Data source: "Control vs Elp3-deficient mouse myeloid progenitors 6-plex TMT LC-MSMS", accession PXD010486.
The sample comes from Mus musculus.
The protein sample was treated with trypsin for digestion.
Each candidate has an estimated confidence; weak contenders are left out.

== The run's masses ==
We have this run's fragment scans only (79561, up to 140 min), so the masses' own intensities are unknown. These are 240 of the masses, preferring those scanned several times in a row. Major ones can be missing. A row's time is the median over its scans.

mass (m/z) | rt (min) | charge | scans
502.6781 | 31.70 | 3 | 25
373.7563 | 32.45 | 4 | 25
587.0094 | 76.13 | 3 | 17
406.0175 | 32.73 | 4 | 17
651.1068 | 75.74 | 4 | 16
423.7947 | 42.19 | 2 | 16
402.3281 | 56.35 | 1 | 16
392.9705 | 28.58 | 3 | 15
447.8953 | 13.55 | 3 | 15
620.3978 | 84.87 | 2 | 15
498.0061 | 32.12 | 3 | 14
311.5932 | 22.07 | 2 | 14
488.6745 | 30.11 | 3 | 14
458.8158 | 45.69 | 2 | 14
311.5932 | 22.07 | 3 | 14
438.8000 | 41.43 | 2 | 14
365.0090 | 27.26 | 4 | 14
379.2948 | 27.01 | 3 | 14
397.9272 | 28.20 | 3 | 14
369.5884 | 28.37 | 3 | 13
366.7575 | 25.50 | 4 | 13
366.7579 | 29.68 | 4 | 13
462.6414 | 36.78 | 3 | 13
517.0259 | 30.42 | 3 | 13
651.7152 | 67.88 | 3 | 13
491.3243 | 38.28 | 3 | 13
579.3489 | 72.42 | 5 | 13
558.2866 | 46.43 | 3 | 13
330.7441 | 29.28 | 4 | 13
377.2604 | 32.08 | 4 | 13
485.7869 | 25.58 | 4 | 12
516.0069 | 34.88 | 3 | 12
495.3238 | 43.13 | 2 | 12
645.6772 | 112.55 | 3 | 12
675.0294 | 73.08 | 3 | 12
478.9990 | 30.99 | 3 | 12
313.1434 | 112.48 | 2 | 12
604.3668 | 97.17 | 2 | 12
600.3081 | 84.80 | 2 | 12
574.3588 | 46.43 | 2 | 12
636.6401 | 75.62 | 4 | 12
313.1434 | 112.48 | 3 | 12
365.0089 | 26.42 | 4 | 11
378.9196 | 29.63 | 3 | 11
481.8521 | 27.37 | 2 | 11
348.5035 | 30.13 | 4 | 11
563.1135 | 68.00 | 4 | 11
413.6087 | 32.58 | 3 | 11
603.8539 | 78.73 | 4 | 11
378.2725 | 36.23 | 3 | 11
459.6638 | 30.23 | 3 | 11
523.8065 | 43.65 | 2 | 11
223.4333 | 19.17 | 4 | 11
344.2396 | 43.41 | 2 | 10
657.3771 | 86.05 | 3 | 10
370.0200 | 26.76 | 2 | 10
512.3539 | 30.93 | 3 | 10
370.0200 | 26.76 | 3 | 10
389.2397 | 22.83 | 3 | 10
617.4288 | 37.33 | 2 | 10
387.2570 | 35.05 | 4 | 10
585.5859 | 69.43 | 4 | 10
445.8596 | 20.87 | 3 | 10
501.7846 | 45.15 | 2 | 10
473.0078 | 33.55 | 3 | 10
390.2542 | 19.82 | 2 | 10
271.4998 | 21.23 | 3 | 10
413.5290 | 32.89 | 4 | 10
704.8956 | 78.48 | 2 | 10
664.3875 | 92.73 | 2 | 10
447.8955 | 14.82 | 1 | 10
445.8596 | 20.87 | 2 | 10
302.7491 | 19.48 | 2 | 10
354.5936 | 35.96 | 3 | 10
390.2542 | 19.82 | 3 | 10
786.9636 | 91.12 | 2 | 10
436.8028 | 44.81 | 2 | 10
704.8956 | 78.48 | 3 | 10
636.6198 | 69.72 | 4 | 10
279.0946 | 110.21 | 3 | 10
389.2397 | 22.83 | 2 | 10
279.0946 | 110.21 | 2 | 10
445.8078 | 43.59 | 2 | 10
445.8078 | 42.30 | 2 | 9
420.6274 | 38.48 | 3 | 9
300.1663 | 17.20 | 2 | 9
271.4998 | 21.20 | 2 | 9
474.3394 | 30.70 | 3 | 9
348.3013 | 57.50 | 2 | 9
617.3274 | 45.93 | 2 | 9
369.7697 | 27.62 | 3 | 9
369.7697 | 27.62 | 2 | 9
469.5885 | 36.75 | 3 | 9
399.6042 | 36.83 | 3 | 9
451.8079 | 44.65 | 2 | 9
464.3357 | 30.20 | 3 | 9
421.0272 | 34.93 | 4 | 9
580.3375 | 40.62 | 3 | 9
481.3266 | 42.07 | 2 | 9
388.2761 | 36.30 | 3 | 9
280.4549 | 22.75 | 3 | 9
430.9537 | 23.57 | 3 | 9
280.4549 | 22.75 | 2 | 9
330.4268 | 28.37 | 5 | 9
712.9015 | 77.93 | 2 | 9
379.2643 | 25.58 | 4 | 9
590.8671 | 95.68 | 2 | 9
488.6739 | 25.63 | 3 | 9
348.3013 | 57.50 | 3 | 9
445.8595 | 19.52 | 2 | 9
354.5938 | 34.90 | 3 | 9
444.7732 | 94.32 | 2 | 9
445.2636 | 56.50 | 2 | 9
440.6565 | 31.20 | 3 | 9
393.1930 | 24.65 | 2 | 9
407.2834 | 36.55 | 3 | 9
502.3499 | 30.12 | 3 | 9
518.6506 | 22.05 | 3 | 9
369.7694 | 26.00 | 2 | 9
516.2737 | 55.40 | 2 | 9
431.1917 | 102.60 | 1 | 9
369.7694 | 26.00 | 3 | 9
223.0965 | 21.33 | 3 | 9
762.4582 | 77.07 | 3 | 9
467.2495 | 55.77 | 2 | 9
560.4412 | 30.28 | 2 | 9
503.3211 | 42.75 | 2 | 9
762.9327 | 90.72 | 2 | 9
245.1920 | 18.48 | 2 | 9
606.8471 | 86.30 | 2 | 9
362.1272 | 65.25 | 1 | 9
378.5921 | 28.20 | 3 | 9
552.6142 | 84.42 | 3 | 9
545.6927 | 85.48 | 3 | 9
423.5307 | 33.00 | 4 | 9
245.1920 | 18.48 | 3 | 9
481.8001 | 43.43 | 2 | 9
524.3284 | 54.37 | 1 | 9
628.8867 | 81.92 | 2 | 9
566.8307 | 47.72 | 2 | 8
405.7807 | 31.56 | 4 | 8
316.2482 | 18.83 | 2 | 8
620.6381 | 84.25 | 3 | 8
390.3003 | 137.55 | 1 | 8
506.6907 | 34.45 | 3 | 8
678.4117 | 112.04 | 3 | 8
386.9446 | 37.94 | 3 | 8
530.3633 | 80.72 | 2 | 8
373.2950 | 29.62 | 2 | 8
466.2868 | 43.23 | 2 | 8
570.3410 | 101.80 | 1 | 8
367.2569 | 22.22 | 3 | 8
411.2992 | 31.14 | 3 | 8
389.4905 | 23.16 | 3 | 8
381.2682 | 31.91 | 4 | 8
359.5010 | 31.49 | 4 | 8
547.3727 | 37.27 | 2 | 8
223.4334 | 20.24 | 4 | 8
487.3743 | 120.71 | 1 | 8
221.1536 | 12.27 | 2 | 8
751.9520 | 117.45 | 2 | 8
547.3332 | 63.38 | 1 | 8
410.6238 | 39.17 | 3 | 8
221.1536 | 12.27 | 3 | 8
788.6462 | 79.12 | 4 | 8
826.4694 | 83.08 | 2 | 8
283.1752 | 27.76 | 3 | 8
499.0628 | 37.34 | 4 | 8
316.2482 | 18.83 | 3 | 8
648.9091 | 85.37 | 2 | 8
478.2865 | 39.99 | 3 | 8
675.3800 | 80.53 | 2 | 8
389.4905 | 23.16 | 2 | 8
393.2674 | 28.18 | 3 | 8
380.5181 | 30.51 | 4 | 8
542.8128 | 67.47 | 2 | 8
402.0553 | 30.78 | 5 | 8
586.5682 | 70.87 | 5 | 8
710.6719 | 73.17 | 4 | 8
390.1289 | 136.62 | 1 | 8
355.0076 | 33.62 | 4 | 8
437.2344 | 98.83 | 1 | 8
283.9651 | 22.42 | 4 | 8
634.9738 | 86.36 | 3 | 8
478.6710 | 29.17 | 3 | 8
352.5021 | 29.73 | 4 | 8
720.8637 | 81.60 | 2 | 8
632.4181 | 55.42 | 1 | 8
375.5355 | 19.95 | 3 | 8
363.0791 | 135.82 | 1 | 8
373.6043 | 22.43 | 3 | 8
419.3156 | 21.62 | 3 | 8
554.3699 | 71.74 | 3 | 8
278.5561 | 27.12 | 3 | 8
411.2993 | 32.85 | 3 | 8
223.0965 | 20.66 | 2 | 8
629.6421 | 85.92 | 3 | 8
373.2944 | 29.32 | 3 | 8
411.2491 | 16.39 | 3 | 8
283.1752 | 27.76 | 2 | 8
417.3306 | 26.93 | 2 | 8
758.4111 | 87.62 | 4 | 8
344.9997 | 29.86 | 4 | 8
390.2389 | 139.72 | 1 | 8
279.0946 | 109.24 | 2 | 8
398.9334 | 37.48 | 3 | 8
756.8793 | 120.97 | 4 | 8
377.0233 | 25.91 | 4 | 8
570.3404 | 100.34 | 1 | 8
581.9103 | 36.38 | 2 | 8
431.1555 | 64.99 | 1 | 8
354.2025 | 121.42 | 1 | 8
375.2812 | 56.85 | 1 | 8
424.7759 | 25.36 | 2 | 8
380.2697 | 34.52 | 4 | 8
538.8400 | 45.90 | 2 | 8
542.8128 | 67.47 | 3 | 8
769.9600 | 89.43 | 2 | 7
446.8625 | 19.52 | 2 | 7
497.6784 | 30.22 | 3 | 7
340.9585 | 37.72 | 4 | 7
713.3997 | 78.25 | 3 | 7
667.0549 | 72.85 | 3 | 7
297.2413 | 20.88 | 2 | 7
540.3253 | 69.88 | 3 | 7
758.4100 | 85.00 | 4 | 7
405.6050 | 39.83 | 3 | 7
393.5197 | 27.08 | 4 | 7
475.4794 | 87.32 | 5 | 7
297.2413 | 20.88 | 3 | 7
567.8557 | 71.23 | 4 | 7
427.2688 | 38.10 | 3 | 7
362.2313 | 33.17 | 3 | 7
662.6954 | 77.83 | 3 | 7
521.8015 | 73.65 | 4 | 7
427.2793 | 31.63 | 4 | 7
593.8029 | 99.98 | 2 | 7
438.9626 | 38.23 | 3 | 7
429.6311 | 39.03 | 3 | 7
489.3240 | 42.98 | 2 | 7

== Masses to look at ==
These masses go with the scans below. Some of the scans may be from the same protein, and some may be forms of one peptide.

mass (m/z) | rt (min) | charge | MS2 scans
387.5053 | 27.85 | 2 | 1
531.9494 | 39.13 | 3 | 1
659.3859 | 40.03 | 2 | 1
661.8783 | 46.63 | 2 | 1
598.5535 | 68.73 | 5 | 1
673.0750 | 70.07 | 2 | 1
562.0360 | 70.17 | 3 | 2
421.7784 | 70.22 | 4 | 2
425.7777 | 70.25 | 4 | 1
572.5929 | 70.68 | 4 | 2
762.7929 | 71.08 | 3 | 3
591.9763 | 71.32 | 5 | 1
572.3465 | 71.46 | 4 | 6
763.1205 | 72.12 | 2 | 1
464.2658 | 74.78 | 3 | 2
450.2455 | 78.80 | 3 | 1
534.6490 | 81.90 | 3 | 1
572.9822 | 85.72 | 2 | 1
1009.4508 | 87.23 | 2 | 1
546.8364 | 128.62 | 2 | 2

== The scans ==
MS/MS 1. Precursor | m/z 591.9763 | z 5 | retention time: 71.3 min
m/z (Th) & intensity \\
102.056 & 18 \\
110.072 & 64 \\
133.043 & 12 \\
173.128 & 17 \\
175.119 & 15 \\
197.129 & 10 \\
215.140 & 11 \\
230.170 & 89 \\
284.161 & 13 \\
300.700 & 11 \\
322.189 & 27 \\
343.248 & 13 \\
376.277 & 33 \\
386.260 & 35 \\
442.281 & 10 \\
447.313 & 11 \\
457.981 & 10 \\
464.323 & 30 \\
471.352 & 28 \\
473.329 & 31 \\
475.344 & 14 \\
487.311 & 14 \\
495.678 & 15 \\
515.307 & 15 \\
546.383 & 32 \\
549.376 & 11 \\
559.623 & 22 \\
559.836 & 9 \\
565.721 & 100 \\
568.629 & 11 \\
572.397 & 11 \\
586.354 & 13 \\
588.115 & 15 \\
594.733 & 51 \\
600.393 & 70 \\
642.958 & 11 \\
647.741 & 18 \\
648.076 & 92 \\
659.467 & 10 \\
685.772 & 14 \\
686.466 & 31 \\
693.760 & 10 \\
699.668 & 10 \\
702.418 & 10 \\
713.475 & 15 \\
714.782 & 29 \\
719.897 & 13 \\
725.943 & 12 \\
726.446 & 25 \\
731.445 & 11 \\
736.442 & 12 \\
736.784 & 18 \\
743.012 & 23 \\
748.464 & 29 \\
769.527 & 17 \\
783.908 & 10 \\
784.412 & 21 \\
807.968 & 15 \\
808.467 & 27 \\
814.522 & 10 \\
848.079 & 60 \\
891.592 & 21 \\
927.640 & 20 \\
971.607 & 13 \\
Proposed peptide: IK[TMT6plex]ELTSIC[Carbamidomethyl]SPIISK[TMT6plex]PK[TMT6plex]PK[TMT6plex]
Confidence: 0.99
Alternatives: none
Peak assignments: 102.06: imm E | 133.04: imm C(cam) | 197.13: internal LT-H2O | 215.14: internal LT | 230.17: cleaved tag | 300.70: b3++ | 376.28: y1 | 442.28: b6-H2O++ | 457.98: y6+++ | 464.32: y4++ | 471.35: b2 | 473.33: y2 | 487.31: internal K[TMT6plex]E | 495.68: y7+++ | 565.72: y9+++ | 572.40: a3 | 594.73: y10+++ | 600.39: b3 | 642.96: y5++ | 648.08: y11+++ | 685.77: y12+++ | 686.47: y6++ | 713.48: b4 | 714.78: y13+++ | 743.01: y7++ | 748.46: y14+++ | 814.52: b5 | 848.08: y9++ | 891.59: y10++ | 927.64: y4 | 971.61: y11++

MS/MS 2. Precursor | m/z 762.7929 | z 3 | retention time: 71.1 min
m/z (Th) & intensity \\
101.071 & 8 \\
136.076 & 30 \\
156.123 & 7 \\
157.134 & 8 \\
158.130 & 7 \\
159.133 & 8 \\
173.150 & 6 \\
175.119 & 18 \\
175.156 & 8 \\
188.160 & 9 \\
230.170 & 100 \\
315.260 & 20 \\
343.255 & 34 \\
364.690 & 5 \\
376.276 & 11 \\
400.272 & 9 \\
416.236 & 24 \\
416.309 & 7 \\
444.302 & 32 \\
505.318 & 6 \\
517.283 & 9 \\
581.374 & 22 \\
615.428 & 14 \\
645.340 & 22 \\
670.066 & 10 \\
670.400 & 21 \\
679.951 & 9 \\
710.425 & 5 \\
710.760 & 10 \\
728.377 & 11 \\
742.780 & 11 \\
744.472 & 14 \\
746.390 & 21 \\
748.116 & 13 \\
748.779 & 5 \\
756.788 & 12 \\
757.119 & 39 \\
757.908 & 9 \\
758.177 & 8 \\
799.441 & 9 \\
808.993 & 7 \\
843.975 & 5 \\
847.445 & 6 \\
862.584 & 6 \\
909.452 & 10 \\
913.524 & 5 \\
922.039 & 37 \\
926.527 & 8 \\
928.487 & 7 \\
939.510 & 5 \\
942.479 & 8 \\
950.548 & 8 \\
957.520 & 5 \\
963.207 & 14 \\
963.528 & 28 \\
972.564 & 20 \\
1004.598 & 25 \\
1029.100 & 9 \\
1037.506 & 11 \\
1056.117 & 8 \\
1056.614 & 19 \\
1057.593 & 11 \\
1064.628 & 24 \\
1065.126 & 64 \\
Proposed peptide: [TMT6plex]-LTPEEEEILNK[TMT6plex]K[TMT6plex]R
Confidence: 0.99
Alternatives: none
Peak assignments: 175.12: y1 | 230.17: cleaved tag | 315.26: a1 | 343.26: b1 | 416.31: a2 | 444.30: b2 | 615.43: y6++ | 670.40: b4 | 679.95: y7++ | 744.47: y8++ | 756.79: parent-H2O+++ | 757.12: parent-NH3+++ | 799.44: b5 | 808.99: y9++ | 913.52: y11-NH3++ | 922.04: y11++ | 928.49: b6 | 972.56: y12++
Probable co-eluting peptide: [TMT6plex]-ADTQTYQPYNK[TMT6plex]DWIK[TMT6plex]EK[TMT6plex] [z=4] - 376.28: y1 | 416.24: b2 | 505.32: y2 | 517.28: b3 | 645.34: b4 | 746.39: b5 | 862.58: y3 | 909.45: b6 | 1037.51: b7

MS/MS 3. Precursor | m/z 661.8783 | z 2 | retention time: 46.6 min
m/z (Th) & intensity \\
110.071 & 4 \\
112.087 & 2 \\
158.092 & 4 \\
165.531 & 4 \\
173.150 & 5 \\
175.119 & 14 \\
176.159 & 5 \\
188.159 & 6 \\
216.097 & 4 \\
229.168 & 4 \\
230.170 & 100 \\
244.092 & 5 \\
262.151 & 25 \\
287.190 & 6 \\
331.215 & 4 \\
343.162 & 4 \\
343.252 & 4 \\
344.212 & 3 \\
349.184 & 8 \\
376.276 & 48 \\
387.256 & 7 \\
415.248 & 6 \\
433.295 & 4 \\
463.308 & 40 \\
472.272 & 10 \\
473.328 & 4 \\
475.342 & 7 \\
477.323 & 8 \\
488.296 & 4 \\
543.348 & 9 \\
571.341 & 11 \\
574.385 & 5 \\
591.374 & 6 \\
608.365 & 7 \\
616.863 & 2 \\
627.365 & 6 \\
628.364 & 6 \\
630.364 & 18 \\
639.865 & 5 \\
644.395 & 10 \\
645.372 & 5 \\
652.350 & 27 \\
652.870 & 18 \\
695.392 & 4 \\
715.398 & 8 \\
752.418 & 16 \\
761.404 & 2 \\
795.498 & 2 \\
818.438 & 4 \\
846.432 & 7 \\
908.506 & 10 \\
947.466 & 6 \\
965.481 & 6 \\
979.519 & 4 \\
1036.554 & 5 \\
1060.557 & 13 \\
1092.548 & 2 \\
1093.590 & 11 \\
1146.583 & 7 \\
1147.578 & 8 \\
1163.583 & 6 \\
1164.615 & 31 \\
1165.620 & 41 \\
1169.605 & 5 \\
Proposed peptide: [TMT6plex]-GGAGVGSMTK[TMT6plex]
Confidence: 0.99
Alternatives: none
Peak assignments: 230.17: cleaved tag | 287.19: b1 | 344.21: b2 | 376.28: y1 | 387.26: a3 | 415.25: b3 | 472.27: b4 | 477.32: y2 | 543.35: a5 | 571.34: b5 | 608.37: y3 | 628.36: b6 | 652.87: parent-H2O++ | 695.39: y4 | 715.40: b7 | 752.42: y5 | 818.44: a8 | 846.43: b8 | 908.51: y7 | 947.47: b9 | 1036.55: y9

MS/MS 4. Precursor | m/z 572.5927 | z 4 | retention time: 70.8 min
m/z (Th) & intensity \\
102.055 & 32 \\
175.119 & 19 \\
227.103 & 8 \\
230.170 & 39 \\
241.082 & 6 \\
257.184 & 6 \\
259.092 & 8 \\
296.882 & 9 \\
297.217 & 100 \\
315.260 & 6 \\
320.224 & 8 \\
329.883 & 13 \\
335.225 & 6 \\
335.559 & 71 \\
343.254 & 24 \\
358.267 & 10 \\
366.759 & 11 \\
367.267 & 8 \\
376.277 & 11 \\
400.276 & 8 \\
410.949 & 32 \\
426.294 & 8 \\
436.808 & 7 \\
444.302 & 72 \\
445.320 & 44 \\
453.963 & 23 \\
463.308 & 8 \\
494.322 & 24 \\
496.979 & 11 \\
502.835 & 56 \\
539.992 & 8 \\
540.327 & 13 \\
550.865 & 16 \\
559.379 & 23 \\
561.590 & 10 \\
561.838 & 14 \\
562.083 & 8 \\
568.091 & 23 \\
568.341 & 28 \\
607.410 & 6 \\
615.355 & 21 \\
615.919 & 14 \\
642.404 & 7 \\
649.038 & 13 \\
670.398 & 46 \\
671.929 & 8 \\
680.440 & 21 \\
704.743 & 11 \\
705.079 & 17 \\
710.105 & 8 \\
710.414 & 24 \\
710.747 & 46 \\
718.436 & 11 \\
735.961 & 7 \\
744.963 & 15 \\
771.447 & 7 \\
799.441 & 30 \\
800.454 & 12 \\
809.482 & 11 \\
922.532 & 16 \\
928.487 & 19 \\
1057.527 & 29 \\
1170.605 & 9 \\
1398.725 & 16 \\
Against scan 2, the neutral mass is about 0.98 Da heavier. Recurring here: that scan's b1, b2, b4, b5, b6 and y1. Shifted by that mass, divided by the ion's charge: that scan's y6++ to 615.92, y7++ to 680.44, y8++ to 744.96, y9++ to 809.48, y11++ to 922.53.
Proposed peptide: [TMT6plex]-LTPEEEEILN[Deamidated]K[TMT6plex]K[TMT6plex]R
Confidence: 0.99
Alternatives: none
Peak assignments: 102.06: imm E | 175.12: y1 | 227.10: internal PE | 230.17: cleaved tag | 241.08: internal EE-H2O | 259.09: internal EE | 297.22: y3+++ | 315.26: a1 | 335.56: y4+++ | 343.25: b1 | 410.95: y6+++ | 426.29: b2-H2O | 436.81: y3-NH3++ | 444.30: b2 | 445.32: y3++ | 453.96: y7+++ | 494.32: y4-NH3++ | 496.98: y8+++ | 502.84: y4++ | 539.99: y9+++ | 540.33: y9+++ 13C | 550.87: y5-NH3++ | 559.38: y5++ | 568.09: parent-H2O++++ | 568.34: parent-NH3++++ | 607.41: y6-NH3++ | 615.36: y11+++ | 615.92: y6++ | 642.40: a4 | 649.04: y12+++ | 670.40: b4 | 671.93: y7-NH3++ | 680.44: y7++ | 705.08: b12+++ | 735.96: y8-H2O++ | 744.96: y8++ | 771.45: a5 | 799.44: b5 | 809.48: y9++ | 922.53: y11++ | 928.49: b6 | 1057.53: b7 | 1170.61: b8 | 1398.73: b10

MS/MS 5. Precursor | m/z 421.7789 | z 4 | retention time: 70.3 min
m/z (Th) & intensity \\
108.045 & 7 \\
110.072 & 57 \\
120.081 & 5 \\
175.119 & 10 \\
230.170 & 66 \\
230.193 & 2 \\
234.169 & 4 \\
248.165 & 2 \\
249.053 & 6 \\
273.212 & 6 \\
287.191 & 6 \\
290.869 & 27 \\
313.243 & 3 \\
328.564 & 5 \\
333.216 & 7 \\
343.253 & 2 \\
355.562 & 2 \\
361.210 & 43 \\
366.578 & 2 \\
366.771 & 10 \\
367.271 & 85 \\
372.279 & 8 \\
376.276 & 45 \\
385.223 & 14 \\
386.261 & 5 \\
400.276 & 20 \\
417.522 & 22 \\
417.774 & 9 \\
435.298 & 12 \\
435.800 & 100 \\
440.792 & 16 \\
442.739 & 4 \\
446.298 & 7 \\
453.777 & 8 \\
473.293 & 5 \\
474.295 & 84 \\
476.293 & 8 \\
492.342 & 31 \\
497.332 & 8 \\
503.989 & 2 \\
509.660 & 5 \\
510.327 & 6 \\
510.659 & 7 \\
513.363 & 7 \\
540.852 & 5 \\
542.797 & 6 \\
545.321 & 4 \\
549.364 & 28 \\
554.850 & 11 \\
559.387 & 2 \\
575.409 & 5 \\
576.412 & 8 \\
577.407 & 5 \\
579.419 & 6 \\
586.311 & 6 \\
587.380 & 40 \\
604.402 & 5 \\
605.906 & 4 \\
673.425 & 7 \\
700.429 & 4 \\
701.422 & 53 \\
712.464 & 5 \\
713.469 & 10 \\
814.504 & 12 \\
Proposed peptide: [TMT6plex]-MLLNLHK[TMT6plex]K[TMT6plex]
Confidence: 0.99
Alternatives: none
Peak assignments: 110.07: imm H | 230.17: cleaved tag | 290.87: y3+++ | 328.56: y4+++ | 333.22: a1 | 361.21: b1 | 366.58: y5+++ | 367.27: y2++ | 376.28: y1 | 417.52: parent-NH3++++ | 417.77: parent-NH3++++ 13C | 435.80: y3++ | 446.30: a2 | 474.30: b2 | 492.34: y4++ | 540.85: y5-NH3++ | 549.36: y5++ | 559.39: a3 | 587.38: b3 | 605.91: y6++ | 673.43: a4 | 701.42: b4 | 814.50: b5

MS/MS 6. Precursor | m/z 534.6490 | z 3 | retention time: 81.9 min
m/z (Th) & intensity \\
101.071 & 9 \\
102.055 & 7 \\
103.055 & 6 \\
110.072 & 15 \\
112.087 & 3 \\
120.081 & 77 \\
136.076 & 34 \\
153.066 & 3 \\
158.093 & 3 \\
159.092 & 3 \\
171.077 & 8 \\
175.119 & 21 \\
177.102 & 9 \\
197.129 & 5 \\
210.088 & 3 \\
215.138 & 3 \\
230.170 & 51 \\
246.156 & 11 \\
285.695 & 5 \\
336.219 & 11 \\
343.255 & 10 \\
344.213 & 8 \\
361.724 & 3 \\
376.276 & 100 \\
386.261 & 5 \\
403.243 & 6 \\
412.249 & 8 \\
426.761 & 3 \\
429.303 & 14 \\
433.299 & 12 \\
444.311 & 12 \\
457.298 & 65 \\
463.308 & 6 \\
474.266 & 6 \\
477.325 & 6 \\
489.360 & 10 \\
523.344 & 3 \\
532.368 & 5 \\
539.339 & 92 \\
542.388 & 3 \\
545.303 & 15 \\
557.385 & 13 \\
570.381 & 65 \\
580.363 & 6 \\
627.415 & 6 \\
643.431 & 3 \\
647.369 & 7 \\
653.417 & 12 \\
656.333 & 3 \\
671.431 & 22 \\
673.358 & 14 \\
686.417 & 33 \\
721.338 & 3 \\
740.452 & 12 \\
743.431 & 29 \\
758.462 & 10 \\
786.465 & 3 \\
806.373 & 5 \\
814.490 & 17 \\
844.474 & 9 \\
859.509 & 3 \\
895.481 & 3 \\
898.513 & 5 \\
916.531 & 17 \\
Proposed peptide: [TMT6plex]-GGILTSTGFYK[TMT6plex]
Confidence: 0.99
Alternatives: none
Peak assignments: 120.08: imm F | 136.08: imm Y | 197.13: internal LT-H2O | 215.14: internal LT | 230.17: cleaved tag | 344.21: b2 | 376.28: y1 | 429.30: a3 | 457.30: b3 | 539.34: y2 | 542.39: a4 | 570.38: b4 | 643.43: a5 | 653.42: b5-H2O | 671.43: b5 | 740.45: b6-H2O | 743.43: y4 | 758.46: b6 | 844.47: y5 | 859.51: b7 | 898.51: b8-H2O | 916.53: b8

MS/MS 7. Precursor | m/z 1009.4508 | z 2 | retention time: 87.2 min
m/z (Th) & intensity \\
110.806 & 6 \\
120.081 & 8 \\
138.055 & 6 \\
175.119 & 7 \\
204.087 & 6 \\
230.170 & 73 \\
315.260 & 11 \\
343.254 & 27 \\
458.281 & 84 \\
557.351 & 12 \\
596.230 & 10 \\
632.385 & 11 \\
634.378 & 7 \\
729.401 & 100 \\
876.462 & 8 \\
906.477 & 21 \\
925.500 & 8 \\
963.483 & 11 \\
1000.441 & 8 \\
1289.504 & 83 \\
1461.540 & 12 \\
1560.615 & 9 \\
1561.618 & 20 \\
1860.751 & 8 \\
Proposed peptide: [TMT6plex]-LDVGN[Deamidated]FSWGSEC[Carbamidomethyl]C[Carbamidomethyl]TR
Confidence: 0.99
Alternatives: none
Peak assignments: 120.08: imm F | 175.12: y1 | 230.17: cleaved tag | 315.26: a1 | 343.25: b1 | 458.28: b2 | 557.35: b3 | 596.23: y4 | 729.40: b5 | 876.46: b6 | 963.48: b7 | 1000.44: parent-H2O++ | 1289.50: y10 | 1461.54: y12 | 1560.62: y13

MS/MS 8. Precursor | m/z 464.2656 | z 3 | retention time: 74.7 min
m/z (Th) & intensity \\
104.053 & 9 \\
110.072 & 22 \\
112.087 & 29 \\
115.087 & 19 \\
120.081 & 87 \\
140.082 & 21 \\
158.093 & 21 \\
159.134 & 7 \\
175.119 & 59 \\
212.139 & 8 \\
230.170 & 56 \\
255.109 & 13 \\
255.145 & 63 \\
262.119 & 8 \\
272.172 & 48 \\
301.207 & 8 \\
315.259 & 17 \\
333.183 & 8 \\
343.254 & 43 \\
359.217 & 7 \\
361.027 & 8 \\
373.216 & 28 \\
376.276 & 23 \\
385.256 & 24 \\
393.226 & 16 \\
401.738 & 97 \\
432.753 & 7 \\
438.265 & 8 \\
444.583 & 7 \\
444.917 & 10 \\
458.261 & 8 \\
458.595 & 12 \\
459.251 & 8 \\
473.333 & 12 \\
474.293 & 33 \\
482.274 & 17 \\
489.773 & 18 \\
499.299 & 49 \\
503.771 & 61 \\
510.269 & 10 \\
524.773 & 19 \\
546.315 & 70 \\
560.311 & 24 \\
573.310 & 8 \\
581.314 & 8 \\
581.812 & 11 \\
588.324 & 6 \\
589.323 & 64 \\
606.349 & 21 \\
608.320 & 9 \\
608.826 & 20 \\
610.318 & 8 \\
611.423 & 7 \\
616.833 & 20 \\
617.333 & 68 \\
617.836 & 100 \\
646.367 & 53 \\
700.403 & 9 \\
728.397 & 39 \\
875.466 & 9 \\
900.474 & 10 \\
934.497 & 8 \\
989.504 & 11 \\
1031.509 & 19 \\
Proposed peptide: [TMT6plex]-IMDRFNLPR
Confidence: 0.99
Alternatives: none
Peak assignments: 104.05: imm M | 112.09: imm R-NH3 | 120.08: imm F | 158.09: y1-NH3 | 175.12: y1 | 230.17: cleaved tag | 255.15: y2-NH3 | 262.12: internal FN | 272.17: y2 | 315.26: a1 | 343.25: b1 | 373.22: b4++ | 385.26: y3 | 393.23: y6-NH3++ | 401.74: y6++ | 458.26: parent-H2O+++ | 458.60: parent-NH3+++ | 459.25: y7++ | 474.29: b2 | 482.27: y4-NH3 | 499.30: y4 | 503.77: b6++ | 524.77: y8++ | 560.31: b7++ | 589.32: b3 | 646.37: y5 | 728.40: b4-NH3 | 875.47: b5-NH3 | 900.47: y7-NH3 | 989.50: b6-NH3 | 1031.51: y8-NH3

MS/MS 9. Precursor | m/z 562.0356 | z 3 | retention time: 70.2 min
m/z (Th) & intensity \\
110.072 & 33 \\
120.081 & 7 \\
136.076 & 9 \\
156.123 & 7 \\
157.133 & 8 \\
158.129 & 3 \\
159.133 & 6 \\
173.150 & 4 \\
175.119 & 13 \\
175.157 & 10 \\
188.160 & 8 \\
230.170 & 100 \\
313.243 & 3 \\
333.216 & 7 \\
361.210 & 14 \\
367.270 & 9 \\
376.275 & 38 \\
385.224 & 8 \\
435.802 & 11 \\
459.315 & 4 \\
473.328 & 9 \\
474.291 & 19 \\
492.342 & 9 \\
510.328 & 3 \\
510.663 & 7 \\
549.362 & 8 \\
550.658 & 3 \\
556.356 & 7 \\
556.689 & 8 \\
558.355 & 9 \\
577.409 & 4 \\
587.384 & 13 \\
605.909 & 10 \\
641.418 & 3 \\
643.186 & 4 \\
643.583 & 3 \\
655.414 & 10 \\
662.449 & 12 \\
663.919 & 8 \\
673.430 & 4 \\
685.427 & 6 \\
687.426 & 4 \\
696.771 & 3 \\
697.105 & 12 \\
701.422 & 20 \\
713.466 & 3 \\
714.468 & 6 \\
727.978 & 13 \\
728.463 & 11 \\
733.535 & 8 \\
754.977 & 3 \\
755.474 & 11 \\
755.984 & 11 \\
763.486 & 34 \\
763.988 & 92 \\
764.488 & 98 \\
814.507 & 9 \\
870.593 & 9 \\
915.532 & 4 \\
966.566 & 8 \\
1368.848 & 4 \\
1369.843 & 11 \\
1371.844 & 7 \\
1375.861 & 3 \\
Same neutral mass as scan 5, in a different charge state and at about the same time. Shared peaks include that scan's b4, b5, y1, y2++, y3++, y4++, y5++ and y6++.
Proposed peptide: [TMT6plex]-MLLNLHK[TMT6plex]K[TMT6plex]
Confidence: 0.99
Alternatives: none
Peak assignments: 110.07: imm H | 230.17: cleaved tag | 333.22: a1 | 361.21: b1 | 367.27: y2++ | 376.28: y1 | 435.80: y3++ | 474.29: b2 | 492.34: y4++ | 549.36: y5++ | 556.36: parent-NH3+++ | 556.69: parent-NH3+++ 13C | 587.38: b3 | 605.91: y6++ | 662.45: y7++ | 673.43: a4 | 701.42: b4 | 733.54: y2 | 814.51: b5 | 870.59: y3

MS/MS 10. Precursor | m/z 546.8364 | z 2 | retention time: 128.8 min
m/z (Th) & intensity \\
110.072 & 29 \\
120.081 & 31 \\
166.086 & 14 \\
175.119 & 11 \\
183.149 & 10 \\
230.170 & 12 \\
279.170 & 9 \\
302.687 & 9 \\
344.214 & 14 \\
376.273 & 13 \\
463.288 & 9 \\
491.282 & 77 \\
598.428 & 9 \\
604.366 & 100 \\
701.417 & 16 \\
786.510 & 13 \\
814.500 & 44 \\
Proposed peptide: [TMT6plex]-NFLPILF
Confidence: 0.99
Alternatives: none
Peak assignments: 120.08: imm F | 166.09: y1 | 230.17: cleaved tag | 279.17: y2 | 344.21: b1 | 463.29: a2 | 491.28: b2 | 604.37: b3 | 701.42: b4 | 786.51: a5 | 814.50: b5

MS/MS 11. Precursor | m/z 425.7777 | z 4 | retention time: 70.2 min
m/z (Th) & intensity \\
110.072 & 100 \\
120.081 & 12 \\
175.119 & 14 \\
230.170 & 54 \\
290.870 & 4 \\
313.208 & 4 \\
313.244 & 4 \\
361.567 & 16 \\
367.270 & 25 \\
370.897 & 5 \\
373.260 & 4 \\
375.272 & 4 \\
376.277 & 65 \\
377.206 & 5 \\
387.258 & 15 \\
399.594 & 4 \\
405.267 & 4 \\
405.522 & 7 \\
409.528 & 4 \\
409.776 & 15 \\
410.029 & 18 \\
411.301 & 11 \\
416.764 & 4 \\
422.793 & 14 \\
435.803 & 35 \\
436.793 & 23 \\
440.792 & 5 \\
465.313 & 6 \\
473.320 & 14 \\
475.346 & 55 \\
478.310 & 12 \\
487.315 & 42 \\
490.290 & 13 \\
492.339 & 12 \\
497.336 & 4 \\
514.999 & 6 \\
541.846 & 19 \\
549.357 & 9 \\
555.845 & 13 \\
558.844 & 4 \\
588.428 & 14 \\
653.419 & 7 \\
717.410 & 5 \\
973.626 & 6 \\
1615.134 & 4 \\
Compared with scan 5, the neutral mass is about 16.00 Da heavier. Recurring here: scan 5's y1, y2++, y3++, y3+++, y4++ and y5++. Shifted by that mass: scan 5's b1 to 377.21, b2 to 490.29, b4 to 717.41.
Proposed peptide: [TMT6plex]-M[Oxidation]LLNLHK[TMT6plex]K[TMT6plex]
Confidence: 0.99
Alternatives: none
Peak assignments: 110.07: imm H | 230.17: cleaved tag | 290.87: y3+++ | 367.27: y2++ | 376.28: y1 | 377.21: b1 | 409.78: parent-CH4SO++++ | 410.03: parent-CH4SO++++ 13C | 435.80: y3++ | 490.29: b2 | 492.34: y4++ | 549.36: y5++ | 653.42: b4-CH4SO | 717.41: b4

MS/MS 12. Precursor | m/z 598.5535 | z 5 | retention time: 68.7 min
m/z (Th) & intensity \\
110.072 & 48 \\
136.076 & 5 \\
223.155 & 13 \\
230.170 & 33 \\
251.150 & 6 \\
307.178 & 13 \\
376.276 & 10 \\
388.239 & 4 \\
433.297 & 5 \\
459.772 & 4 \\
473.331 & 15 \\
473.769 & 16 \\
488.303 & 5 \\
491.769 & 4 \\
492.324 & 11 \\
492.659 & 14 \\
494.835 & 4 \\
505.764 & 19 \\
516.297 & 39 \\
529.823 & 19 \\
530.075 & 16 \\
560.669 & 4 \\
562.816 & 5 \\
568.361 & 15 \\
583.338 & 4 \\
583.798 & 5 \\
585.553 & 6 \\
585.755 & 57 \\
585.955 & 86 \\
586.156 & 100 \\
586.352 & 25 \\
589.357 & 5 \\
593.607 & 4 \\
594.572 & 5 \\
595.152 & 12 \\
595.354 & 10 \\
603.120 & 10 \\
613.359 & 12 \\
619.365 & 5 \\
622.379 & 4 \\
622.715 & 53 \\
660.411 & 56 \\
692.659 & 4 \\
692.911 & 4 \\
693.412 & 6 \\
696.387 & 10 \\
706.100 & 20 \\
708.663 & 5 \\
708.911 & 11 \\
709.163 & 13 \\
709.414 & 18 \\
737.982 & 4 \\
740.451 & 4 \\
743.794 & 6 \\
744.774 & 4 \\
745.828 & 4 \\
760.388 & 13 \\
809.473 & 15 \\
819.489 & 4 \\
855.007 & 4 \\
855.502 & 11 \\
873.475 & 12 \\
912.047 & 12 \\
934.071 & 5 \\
Proposed peptide: [TMT6plex]-TGQPM[Oxidation]IHIYLDK[TMT6plex]ETGK[TMT6plex]PK[TMT6plex]
Confidence: 0.99
Alternatives: none
Peak assignments: 110.07: imm H | 136.08: imm Y | 230.17: cleaved tag | 376.28: y1 | 388.24: b2 | 473.33: y2 | 488.30: a3 | 492.32: y7+++ | 492.66: y7+++ 13C | 494.84: y5++ | 505.76: b7++ | 516.30: b3 | 568.36: y9+++ | 585.76: parent-CH4SO^5 | 585.96: parent-CH4SO^5 13C | 586.16: parent-CH4SO^5 13C2 | 586.35: parent-CH4SO^5 13C3 | 595.15: parent-NH3^5 | 595.35: parent-NH3^5 13C | 613.36: b4 | 622.72: y10+++ | 660.41: y11+++ | 696.39: b5-CH4SO | 706.10: y12+++ | 737.98: y7++ | 743.79: y13+++ | 760.39: b5 | 809.47: b6-CH4SO | 873.48: b6

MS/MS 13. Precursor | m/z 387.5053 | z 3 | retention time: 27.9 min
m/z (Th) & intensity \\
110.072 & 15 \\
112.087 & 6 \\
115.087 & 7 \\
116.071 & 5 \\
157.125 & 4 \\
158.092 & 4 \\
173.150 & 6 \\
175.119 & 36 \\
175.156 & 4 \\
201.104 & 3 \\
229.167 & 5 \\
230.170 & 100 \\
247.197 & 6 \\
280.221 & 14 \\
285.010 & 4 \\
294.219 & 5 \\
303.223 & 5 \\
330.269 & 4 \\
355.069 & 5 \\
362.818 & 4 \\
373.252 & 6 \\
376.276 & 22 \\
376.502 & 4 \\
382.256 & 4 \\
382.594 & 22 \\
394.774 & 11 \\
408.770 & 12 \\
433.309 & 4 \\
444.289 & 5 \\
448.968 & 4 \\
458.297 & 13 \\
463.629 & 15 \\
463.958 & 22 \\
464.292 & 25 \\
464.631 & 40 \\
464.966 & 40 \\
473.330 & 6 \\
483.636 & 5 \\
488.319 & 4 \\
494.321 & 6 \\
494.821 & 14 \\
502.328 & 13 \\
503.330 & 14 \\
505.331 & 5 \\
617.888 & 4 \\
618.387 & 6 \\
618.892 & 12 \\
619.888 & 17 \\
Proposed peptide: not identified

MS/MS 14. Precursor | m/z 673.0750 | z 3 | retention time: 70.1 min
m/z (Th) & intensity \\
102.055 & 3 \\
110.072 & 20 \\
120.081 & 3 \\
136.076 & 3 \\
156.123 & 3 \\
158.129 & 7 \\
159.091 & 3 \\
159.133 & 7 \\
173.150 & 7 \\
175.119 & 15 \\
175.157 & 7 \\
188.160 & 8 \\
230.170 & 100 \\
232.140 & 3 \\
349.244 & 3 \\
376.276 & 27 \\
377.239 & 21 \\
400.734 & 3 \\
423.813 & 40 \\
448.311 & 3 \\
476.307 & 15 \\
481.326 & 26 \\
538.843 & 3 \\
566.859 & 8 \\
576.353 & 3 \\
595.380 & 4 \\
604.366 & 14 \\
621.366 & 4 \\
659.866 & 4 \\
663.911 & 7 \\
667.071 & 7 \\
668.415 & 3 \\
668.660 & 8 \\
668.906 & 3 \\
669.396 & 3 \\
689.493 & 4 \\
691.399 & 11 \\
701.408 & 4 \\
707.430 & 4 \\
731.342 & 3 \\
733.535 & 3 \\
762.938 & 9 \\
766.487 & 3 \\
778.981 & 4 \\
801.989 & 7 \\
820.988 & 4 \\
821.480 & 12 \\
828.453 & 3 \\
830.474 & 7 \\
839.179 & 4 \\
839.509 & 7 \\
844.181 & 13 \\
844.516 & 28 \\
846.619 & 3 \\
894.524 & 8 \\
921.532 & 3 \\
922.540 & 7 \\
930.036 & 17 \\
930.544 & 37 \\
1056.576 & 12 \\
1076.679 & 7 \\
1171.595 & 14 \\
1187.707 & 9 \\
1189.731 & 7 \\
Proposed peptide: [TMT6plex]-FVQSHLDDLK[TMT6plex]K[TMT6plex]
Confidence: 0.99
Alternatives: none
Peak assignments: 110.07: imm H | 120.08: imm F | 230.17: cleaved tag | 349.24: a1 | 376.28: y1 | 377.24: b1 | 423.81: y3++ | 448.31: a2 | 476.31: b2 | 481.33: y4++ | 538.84: y5++ | 595.38: y6++ | 604.37: b3 | 663.91: y7++ | 667.07: parent-H2O+++ | 691.40: b4 | 701.41: internal DDLK[TMT6plex] | 707.43: y8++ | 733.54: y2 | 762.94: y9-NH3++ | 820.99: y10++ | 821.48: b10++ | 828.45: b5 | 846.62: y3 | 1056.58: b7 | 1076.68: y5 | 1171.60: b8

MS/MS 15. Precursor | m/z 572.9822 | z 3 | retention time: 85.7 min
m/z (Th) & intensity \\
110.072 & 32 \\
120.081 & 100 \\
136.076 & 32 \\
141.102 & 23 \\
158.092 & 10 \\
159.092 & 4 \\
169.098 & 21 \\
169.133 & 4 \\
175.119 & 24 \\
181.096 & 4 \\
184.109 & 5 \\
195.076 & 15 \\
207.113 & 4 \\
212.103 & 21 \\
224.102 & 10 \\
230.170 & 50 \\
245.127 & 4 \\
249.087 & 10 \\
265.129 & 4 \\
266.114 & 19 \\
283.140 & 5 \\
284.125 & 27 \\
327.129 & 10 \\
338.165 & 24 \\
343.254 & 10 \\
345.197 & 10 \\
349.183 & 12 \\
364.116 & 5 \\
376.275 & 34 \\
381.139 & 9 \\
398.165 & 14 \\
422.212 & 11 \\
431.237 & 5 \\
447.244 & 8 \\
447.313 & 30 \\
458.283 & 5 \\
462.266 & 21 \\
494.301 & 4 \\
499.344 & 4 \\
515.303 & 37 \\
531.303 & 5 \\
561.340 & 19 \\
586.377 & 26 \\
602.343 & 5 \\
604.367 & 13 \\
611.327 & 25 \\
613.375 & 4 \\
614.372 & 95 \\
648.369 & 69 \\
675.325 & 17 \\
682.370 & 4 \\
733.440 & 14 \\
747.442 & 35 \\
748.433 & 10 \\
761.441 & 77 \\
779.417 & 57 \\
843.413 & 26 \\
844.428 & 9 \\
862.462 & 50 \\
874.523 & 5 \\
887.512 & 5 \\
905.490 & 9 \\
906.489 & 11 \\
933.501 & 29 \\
Proposed peptide: [TMT6plex]-DLGVFIPAPM[Oxidation]AQGR
Confidence: 0.99
Alternatives: none
Peak assignments: 120.08: imm F | 158.09: y1-NH3 | 175.12: y1 | 230.17: cleaved tag | 338.17: y6++ | 345.20: b1 | 422.21: y8++ | 431.24: y4 | 458.28: b2 | 515.30: b3 | 586.38: a4 | 611.33: y6-CH4SO | 614.37: b4 | 675.33: y6 | 733.44: a5 | 761.44: b5 | 779.42: y8-CH4SO | 843.41: y8 | 874.52: b6

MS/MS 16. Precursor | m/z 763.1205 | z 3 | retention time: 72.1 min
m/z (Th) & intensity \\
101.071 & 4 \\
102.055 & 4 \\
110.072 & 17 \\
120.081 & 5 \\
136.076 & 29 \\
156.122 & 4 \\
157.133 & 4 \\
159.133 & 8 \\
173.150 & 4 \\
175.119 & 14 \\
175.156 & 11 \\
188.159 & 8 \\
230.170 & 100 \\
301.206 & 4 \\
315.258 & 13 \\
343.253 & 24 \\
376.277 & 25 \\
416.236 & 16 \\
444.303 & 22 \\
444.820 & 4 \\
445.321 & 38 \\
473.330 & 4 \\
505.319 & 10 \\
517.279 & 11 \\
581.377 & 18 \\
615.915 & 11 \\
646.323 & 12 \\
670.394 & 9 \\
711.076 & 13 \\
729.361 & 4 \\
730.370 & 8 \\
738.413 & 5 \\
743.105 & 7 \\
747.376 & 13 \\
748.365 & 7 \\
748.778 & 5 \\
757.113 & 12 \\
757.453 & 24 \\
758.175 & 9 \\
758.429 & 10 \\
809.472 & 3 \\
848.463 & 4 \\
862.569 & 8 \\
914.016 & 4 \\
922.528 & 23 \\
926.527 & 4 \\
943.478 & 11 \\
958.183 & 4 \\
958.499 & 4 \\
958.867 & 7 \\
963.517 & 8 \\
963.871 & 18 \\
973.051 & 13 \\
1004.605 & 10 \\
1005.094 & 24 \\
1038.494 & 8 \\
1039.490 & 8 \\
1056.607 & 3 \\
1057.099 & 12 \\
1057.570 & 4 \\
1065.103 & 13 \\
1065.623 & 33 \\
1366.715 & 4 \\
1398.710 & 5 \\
Same neutral mass as scan 4, at another charge. The peaks in common include scan 4's b2, b4, b10, y1, y3++, y6++, y9++ and y11++.
Proposed peptide: [TMT6plex]-LTPEEEEILN[Deamidated]K[TMT6plex]K[TMT6plex]R
Confidence: 0.99
Alternatives: none
Peak assignments: 102.06: imm E | 175.12: y1 | 230.17: cleaved tag | 315.26: a1 | 343.25: b1 | 444.30: b2 | 445.32: y3++ | 615.92: y6++ | 670.39: b4 | 757.11: parent-H2O+++ | 757.45: parent-NH3+++ | 809.47: y9++ | 914.02: y11-NH3++ | 922.53: y11++ | 973.05: y12++ | 1398.71: b10

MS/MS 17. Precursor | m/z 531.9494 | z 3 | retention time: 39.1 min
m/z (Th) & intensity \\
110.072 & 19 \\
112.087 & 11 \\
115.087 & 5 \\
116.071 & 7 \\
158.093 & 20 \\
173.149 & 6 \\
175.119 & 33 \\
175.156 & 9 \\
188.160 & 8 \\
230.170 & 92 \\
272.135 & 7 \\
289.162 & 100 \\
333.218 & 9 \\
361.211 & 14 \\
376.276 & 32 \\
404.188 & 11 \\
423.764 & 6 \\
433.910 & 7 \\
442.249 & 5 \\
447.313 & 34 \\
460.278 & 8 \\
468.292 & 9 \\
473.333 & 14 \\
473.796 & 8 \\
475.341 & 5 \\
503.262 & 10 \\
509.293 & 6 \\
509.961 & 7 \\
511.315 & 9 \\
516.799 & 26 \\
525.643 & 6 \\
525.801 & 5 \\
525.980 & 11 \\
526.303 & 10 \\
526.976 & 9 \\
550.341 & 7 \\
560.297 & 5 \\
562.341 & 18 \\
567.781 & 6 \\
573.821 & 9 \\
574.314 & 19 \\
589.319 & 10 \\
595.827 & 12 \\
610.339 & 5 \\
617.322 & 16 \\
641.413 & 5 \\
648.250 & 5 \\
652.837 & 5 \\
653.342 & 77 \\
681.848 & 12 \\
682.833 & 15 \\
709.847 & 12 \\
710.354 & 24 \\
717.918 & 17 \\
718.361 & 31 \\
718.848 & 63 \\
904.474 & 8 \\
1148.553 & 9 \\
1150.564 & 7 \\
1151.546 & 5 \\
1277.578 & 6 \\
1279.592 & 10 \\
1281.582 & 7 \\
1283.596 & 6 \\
Proposed peptide: [TMT6plex]-MVEK[TMT6plex]DQ[Deamidated]DGGR
Confidence: 0.98
Alternatives: none
Peak assignments: 112.09: imm R-NH3 | 158.09: y1-NH3 | 175.12: y1 | 230.17: cleaved tag | 272.14: y3-NH3 | 289.16: y3 | 333.22: a1 | 361.21: b1 | 404.19: y4 | 460.28: b2 | 473.80: b4++ | 503.26: y7++ | 567.78: y8++ | 589.32: b3 | 595.83: b6++ | 617.32: y9++ | 648.25: y6 | 653.34: b7++ | 681.85: b8++ | 710.35: b9++

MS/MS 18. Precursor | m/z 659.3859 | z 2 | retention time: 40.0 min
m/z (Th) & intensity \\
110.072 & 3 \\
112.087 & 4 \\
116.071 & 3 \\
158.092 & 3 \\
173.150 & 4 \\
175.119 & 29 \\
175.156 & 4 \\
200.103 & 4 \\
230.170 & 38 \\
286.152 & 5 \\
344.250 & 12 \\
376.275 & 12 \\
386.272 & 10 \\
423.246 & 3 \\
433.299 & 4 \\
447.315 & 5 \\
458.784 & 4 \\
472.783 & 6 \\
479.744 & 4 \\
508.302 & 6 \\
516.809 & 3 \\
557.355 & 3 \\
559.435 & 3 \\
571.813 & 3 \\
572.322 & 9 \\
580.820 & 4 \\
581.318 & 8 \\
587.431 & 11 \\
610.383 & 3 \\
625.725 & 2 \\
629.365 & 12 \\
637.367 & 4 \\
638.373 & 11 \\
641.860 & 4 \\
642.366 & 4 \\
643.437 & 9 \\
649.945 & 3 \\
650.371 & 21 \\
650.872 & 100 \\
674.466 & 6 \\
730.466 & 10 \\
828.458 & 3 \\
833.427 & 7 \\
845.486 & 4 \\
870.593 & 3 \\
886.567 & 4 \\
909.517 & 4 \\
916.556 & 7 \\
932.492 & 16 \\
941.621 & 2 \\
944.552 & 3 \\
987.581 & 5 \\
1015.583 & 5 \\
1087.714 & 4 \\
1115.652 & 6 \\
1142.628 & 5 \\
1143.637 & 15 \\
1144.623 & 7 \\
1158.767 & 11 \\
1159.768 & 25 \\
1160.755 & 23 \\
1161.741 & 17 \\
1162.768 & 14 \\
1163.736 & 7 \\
Proposed peptide: [TMT6plex]-RVAAMSVAQR
Confidence: 0.98
Alternatives: none
Peak assignments: 112.09: imm R-NH3 | 158.09: y1-NH3 | 175.12: y1 | 200.10: internal AQ | 230.17: cleaved tag | 286.15: y2-NH3 | 386.27: b1 | 423.25: b6++ | 472.78: b7++ | 508.30: b8++ | 572.32: b9++ | 610.38: b4-NH3 | 650.37: parent-H2O++ | 650.87: parent-NH3++ | 828.46: b6-NH3 | 833.43: y8 | 845.49: b6 | 916.56: a7 | 932.49: y9 | 944.55: b7 | 1015.58: b8 | 1115.65: a9 | 1143.64: b9

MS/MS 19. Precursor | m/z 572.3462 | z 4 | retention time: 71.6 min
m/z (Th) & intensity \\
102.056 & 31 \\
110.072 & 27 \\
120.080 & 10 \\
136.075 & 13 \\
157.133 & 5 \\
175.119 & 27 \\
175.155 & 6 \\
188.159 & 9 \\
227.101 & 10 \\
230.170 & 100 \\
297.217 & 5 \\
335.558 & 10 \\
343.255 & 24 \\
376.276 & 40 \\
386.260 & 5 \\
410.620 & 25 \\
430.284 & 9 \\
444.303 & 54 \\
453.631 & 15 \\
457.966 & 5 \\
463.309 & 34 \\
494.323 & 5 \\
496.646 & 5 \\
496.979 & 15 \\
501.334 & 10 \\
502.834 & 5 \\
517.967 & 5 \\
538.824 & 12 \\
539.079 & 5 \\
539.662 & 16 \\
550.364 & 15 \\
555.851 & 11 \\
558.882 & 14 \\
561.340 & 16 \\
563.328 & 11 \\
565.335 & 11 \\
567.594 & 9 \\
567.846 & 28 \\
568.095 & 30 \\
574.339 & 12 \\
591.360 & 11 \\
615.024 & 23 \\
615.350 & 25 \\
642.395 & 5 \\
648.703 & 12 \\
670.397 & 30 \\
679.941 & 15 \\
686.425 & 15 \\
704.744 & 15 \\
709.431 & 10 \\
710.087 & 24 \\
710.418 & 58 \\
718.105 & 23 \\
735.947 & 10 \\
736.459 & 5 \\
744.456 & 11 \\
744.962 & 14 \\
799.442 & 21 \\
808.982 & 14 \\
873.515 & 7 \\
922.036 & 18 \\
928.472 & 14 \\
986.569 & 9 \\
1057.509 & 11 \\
The same neutral mass as scan 2, in a different charge state and at about the same time. Recurring here: scan 2's b4, b5, b6, y1, y7++, y8++, y9++ and y11++.
Proposed peptide: [TMT6plex]-LTPEEEEILNK[TMT6plex]K[TMT6plex]R
Confidence: 0.99
Alternatives: none
Peak assignments: 102.06: imm E | 175.12: y1 | 227.10: internal PE | 230.17: cleaved tag | 297.22: y3+++ | 343.26: b1 | 410.62: y6+++ | 444.30: b2 | 453.63: y7+++ | 496.65: y8+++ | 539.66: y9+++ | 550.36: y5-NH3++ | 558.88: y5++ | 567.85: parent-H2O++++ | 568.10: parent-NH3++++ | 615.02: y11+++ | 642.40: a4 | 648.70: y12+++ | 670.40: b4 | 679.94: y7++ | 704.74: b12+++ | 735.95: y8-NH3++ | 744.46: y8++ | 744.96: y8++ 13C | 799.44: b5 | 808.98: y9++ | 873.52: y10++ | 922.04: y11++ | 928.47: b6 | 1057.51: b7

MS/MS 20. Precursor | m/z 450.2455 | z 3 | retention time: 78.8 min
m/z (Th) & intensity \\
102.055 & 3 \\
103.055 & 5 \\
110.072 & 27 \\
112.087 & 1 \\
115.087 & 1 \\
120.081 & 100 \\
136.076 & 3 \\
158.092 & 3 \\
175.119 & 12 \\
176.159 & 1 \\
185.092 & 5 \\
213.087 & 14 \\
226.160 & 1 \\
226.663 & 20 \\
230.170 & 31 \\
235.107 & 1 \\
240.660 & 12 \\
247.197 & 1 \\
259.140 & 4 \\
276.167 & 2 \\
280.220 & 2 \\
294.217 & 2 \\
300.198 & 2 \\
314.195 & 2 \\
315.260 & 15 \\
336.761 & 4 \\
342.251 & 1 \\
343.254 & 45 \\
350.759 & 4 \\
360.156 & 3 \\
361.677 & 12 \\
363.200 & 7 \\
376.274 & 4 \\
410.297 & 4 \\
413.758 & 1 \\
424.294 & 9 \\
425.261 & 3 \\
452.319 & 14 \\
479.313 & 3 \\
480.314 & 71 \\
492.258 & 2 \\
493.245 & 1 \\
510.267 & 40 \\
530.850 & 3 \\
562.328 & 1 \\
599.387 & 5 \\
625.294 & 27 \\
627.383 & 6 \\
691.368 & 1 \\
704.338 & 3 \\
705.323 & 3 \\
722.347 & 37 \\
Proposed peptide: [TMT6plex]-IHFPDFSTR
Confidence: 0.99
Alternatives: none
Peak assignments: 110.07: imm H | 112.09: imm R-NH3 | 120.08: imm F | 158.09: y1-NH3 | 175.12: y1 | 185.09: internal PD-CO | 213.09: internal PD | 230.17: cleaved tag | 235.11: internal FS | 240.66: b2++ | 259.14: y2-NH3 | 276.17: y2 | 314.20: b3++ | 315.26: a1 | 343.25: b1 | 360.16: internal FPD | 361.68: y6++ | 363.20: y3 | 452.32: a2 | 480.31: b2 | 492.26: y4-H2O | 493.25: y4-NH3 | 510.27: y4 | 599.39: a3 | 625.29: y5 | 627.38: b3 | 704.34: y6-H2O | 705.32: y6-NH3 | 722.35: y6

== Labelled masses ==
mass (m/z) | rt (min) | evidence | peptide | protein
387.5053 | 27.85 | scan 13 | unknown | -
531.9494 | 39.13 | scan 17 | [TMT6plex]-MVEK[TMT6plex]DQ[Deamidated]DGGR | Rps19
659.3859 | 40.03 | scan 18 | [TMT6plex]-RVAAMSVAQR | Dhx15
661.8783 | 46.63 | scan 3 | [TMT6plex]-GGAGVGSMTK[TMT6plex] | Rps19
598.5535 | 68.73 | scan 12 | [TMT6plex]-TGQPM[Oxidation]IHIYLDK[TMT6plex]ETGK[TMT6plex]PK[TMT6plex] | Ewsr1
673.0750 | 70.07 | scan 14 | [TMT6plex]-FVQSHLDDLK[TMT6plex]K[TMT6plex] | Rrp12
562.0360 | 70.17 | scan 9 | [TMT6plex]-MLLNLHK[TMT6plex]K[TMT6plex] | Psmd14
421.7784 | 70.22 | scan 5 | [TMT6plex]-MLLNLHK[TMT6plex]K[TMT6plex] | Psmd14
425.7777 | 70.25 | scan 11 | [TMT6plex]-M[Oxidation]LLNLHK[TMT6plex]K[TMT6plex] | Psmd14
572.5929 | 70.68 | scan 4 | [TMT6plex]-LTPEEEEILN[Deamidated]K[TMT6plex]K[TMT6plex]R | Rps8
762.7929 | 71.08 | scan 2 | [TMT6plex]-LTPEEEEILNK[TMT6plex]K[TMT6plex]R | Rps8
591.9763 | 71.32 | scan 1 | IK[TMT6plex]ELTSIC[Carbamidomethyl]SPIISK[TMT6plex]PK[TMT6plex]PK[TMT6plex] | Hspa4
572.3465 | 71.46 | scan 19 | [TMT6plex]-LTPEEEEILNK[TMT6plex]K[TMT6plex]R | Rps8
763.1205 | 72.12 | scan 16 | [TMT6plex]-LTPEEEEILN[Deamidated]K[TMT6plex]K[TMT6plex]R | Rps8
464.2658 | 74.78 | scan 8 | [TMT6plex]-IMDRFNLPR | Dhx15
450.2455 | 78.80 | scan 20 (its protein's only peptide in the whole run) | [TMT6plex]-IHFPDFSTR | Eed (rests on one peptide)
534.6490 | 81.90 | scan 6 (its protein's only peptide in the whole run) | [TMT6plex]-GGILTSTGFYK[TMT6plex] | Arid2 (rests on one peptide)
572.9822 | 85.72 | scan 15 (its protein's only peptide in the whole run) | [TMT6plex]-DLGVFIPAPM[Oxidation]AQGR | Eif4g2 (rests on one peptide)
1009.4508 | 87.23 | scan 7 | [TMT6plex]-LDVGN[Deamidated]FSWGSEC[Carbamidomethyl]C[Carbamidomethyl]TR | Rps8
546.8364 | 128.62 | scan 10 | [TMT6plex]-NFLPILF | Rrp12

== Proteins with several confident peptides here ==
- Scans 2, 4, 7, 16 and 19: 2 peptides of Small ribosomal subunit protein eS8 (Rps8, P62242). These scans cover residues 60-74 and 129-141 of its 208 residues.
- Scans 3 and 17: 2 peptides of Small ribosomal subunit protein eS19 (Rps19, Q9CZX8). These scans cover residues 68-77 and 112-121 of its 145 residues.
- Scans 8 and 18: 2 peptides of ATP-dependent RNA helicase DHX15 (Dhx15, O35286). These scans cover residues 195-204 and 667-675 of its 795 residues.
- Scans 10 and 14: 2 peptides of RRP12-like protein (Rrp12, Q6P5B0). These scans cover residues 689-695 and 810-820 of its 1295 residues.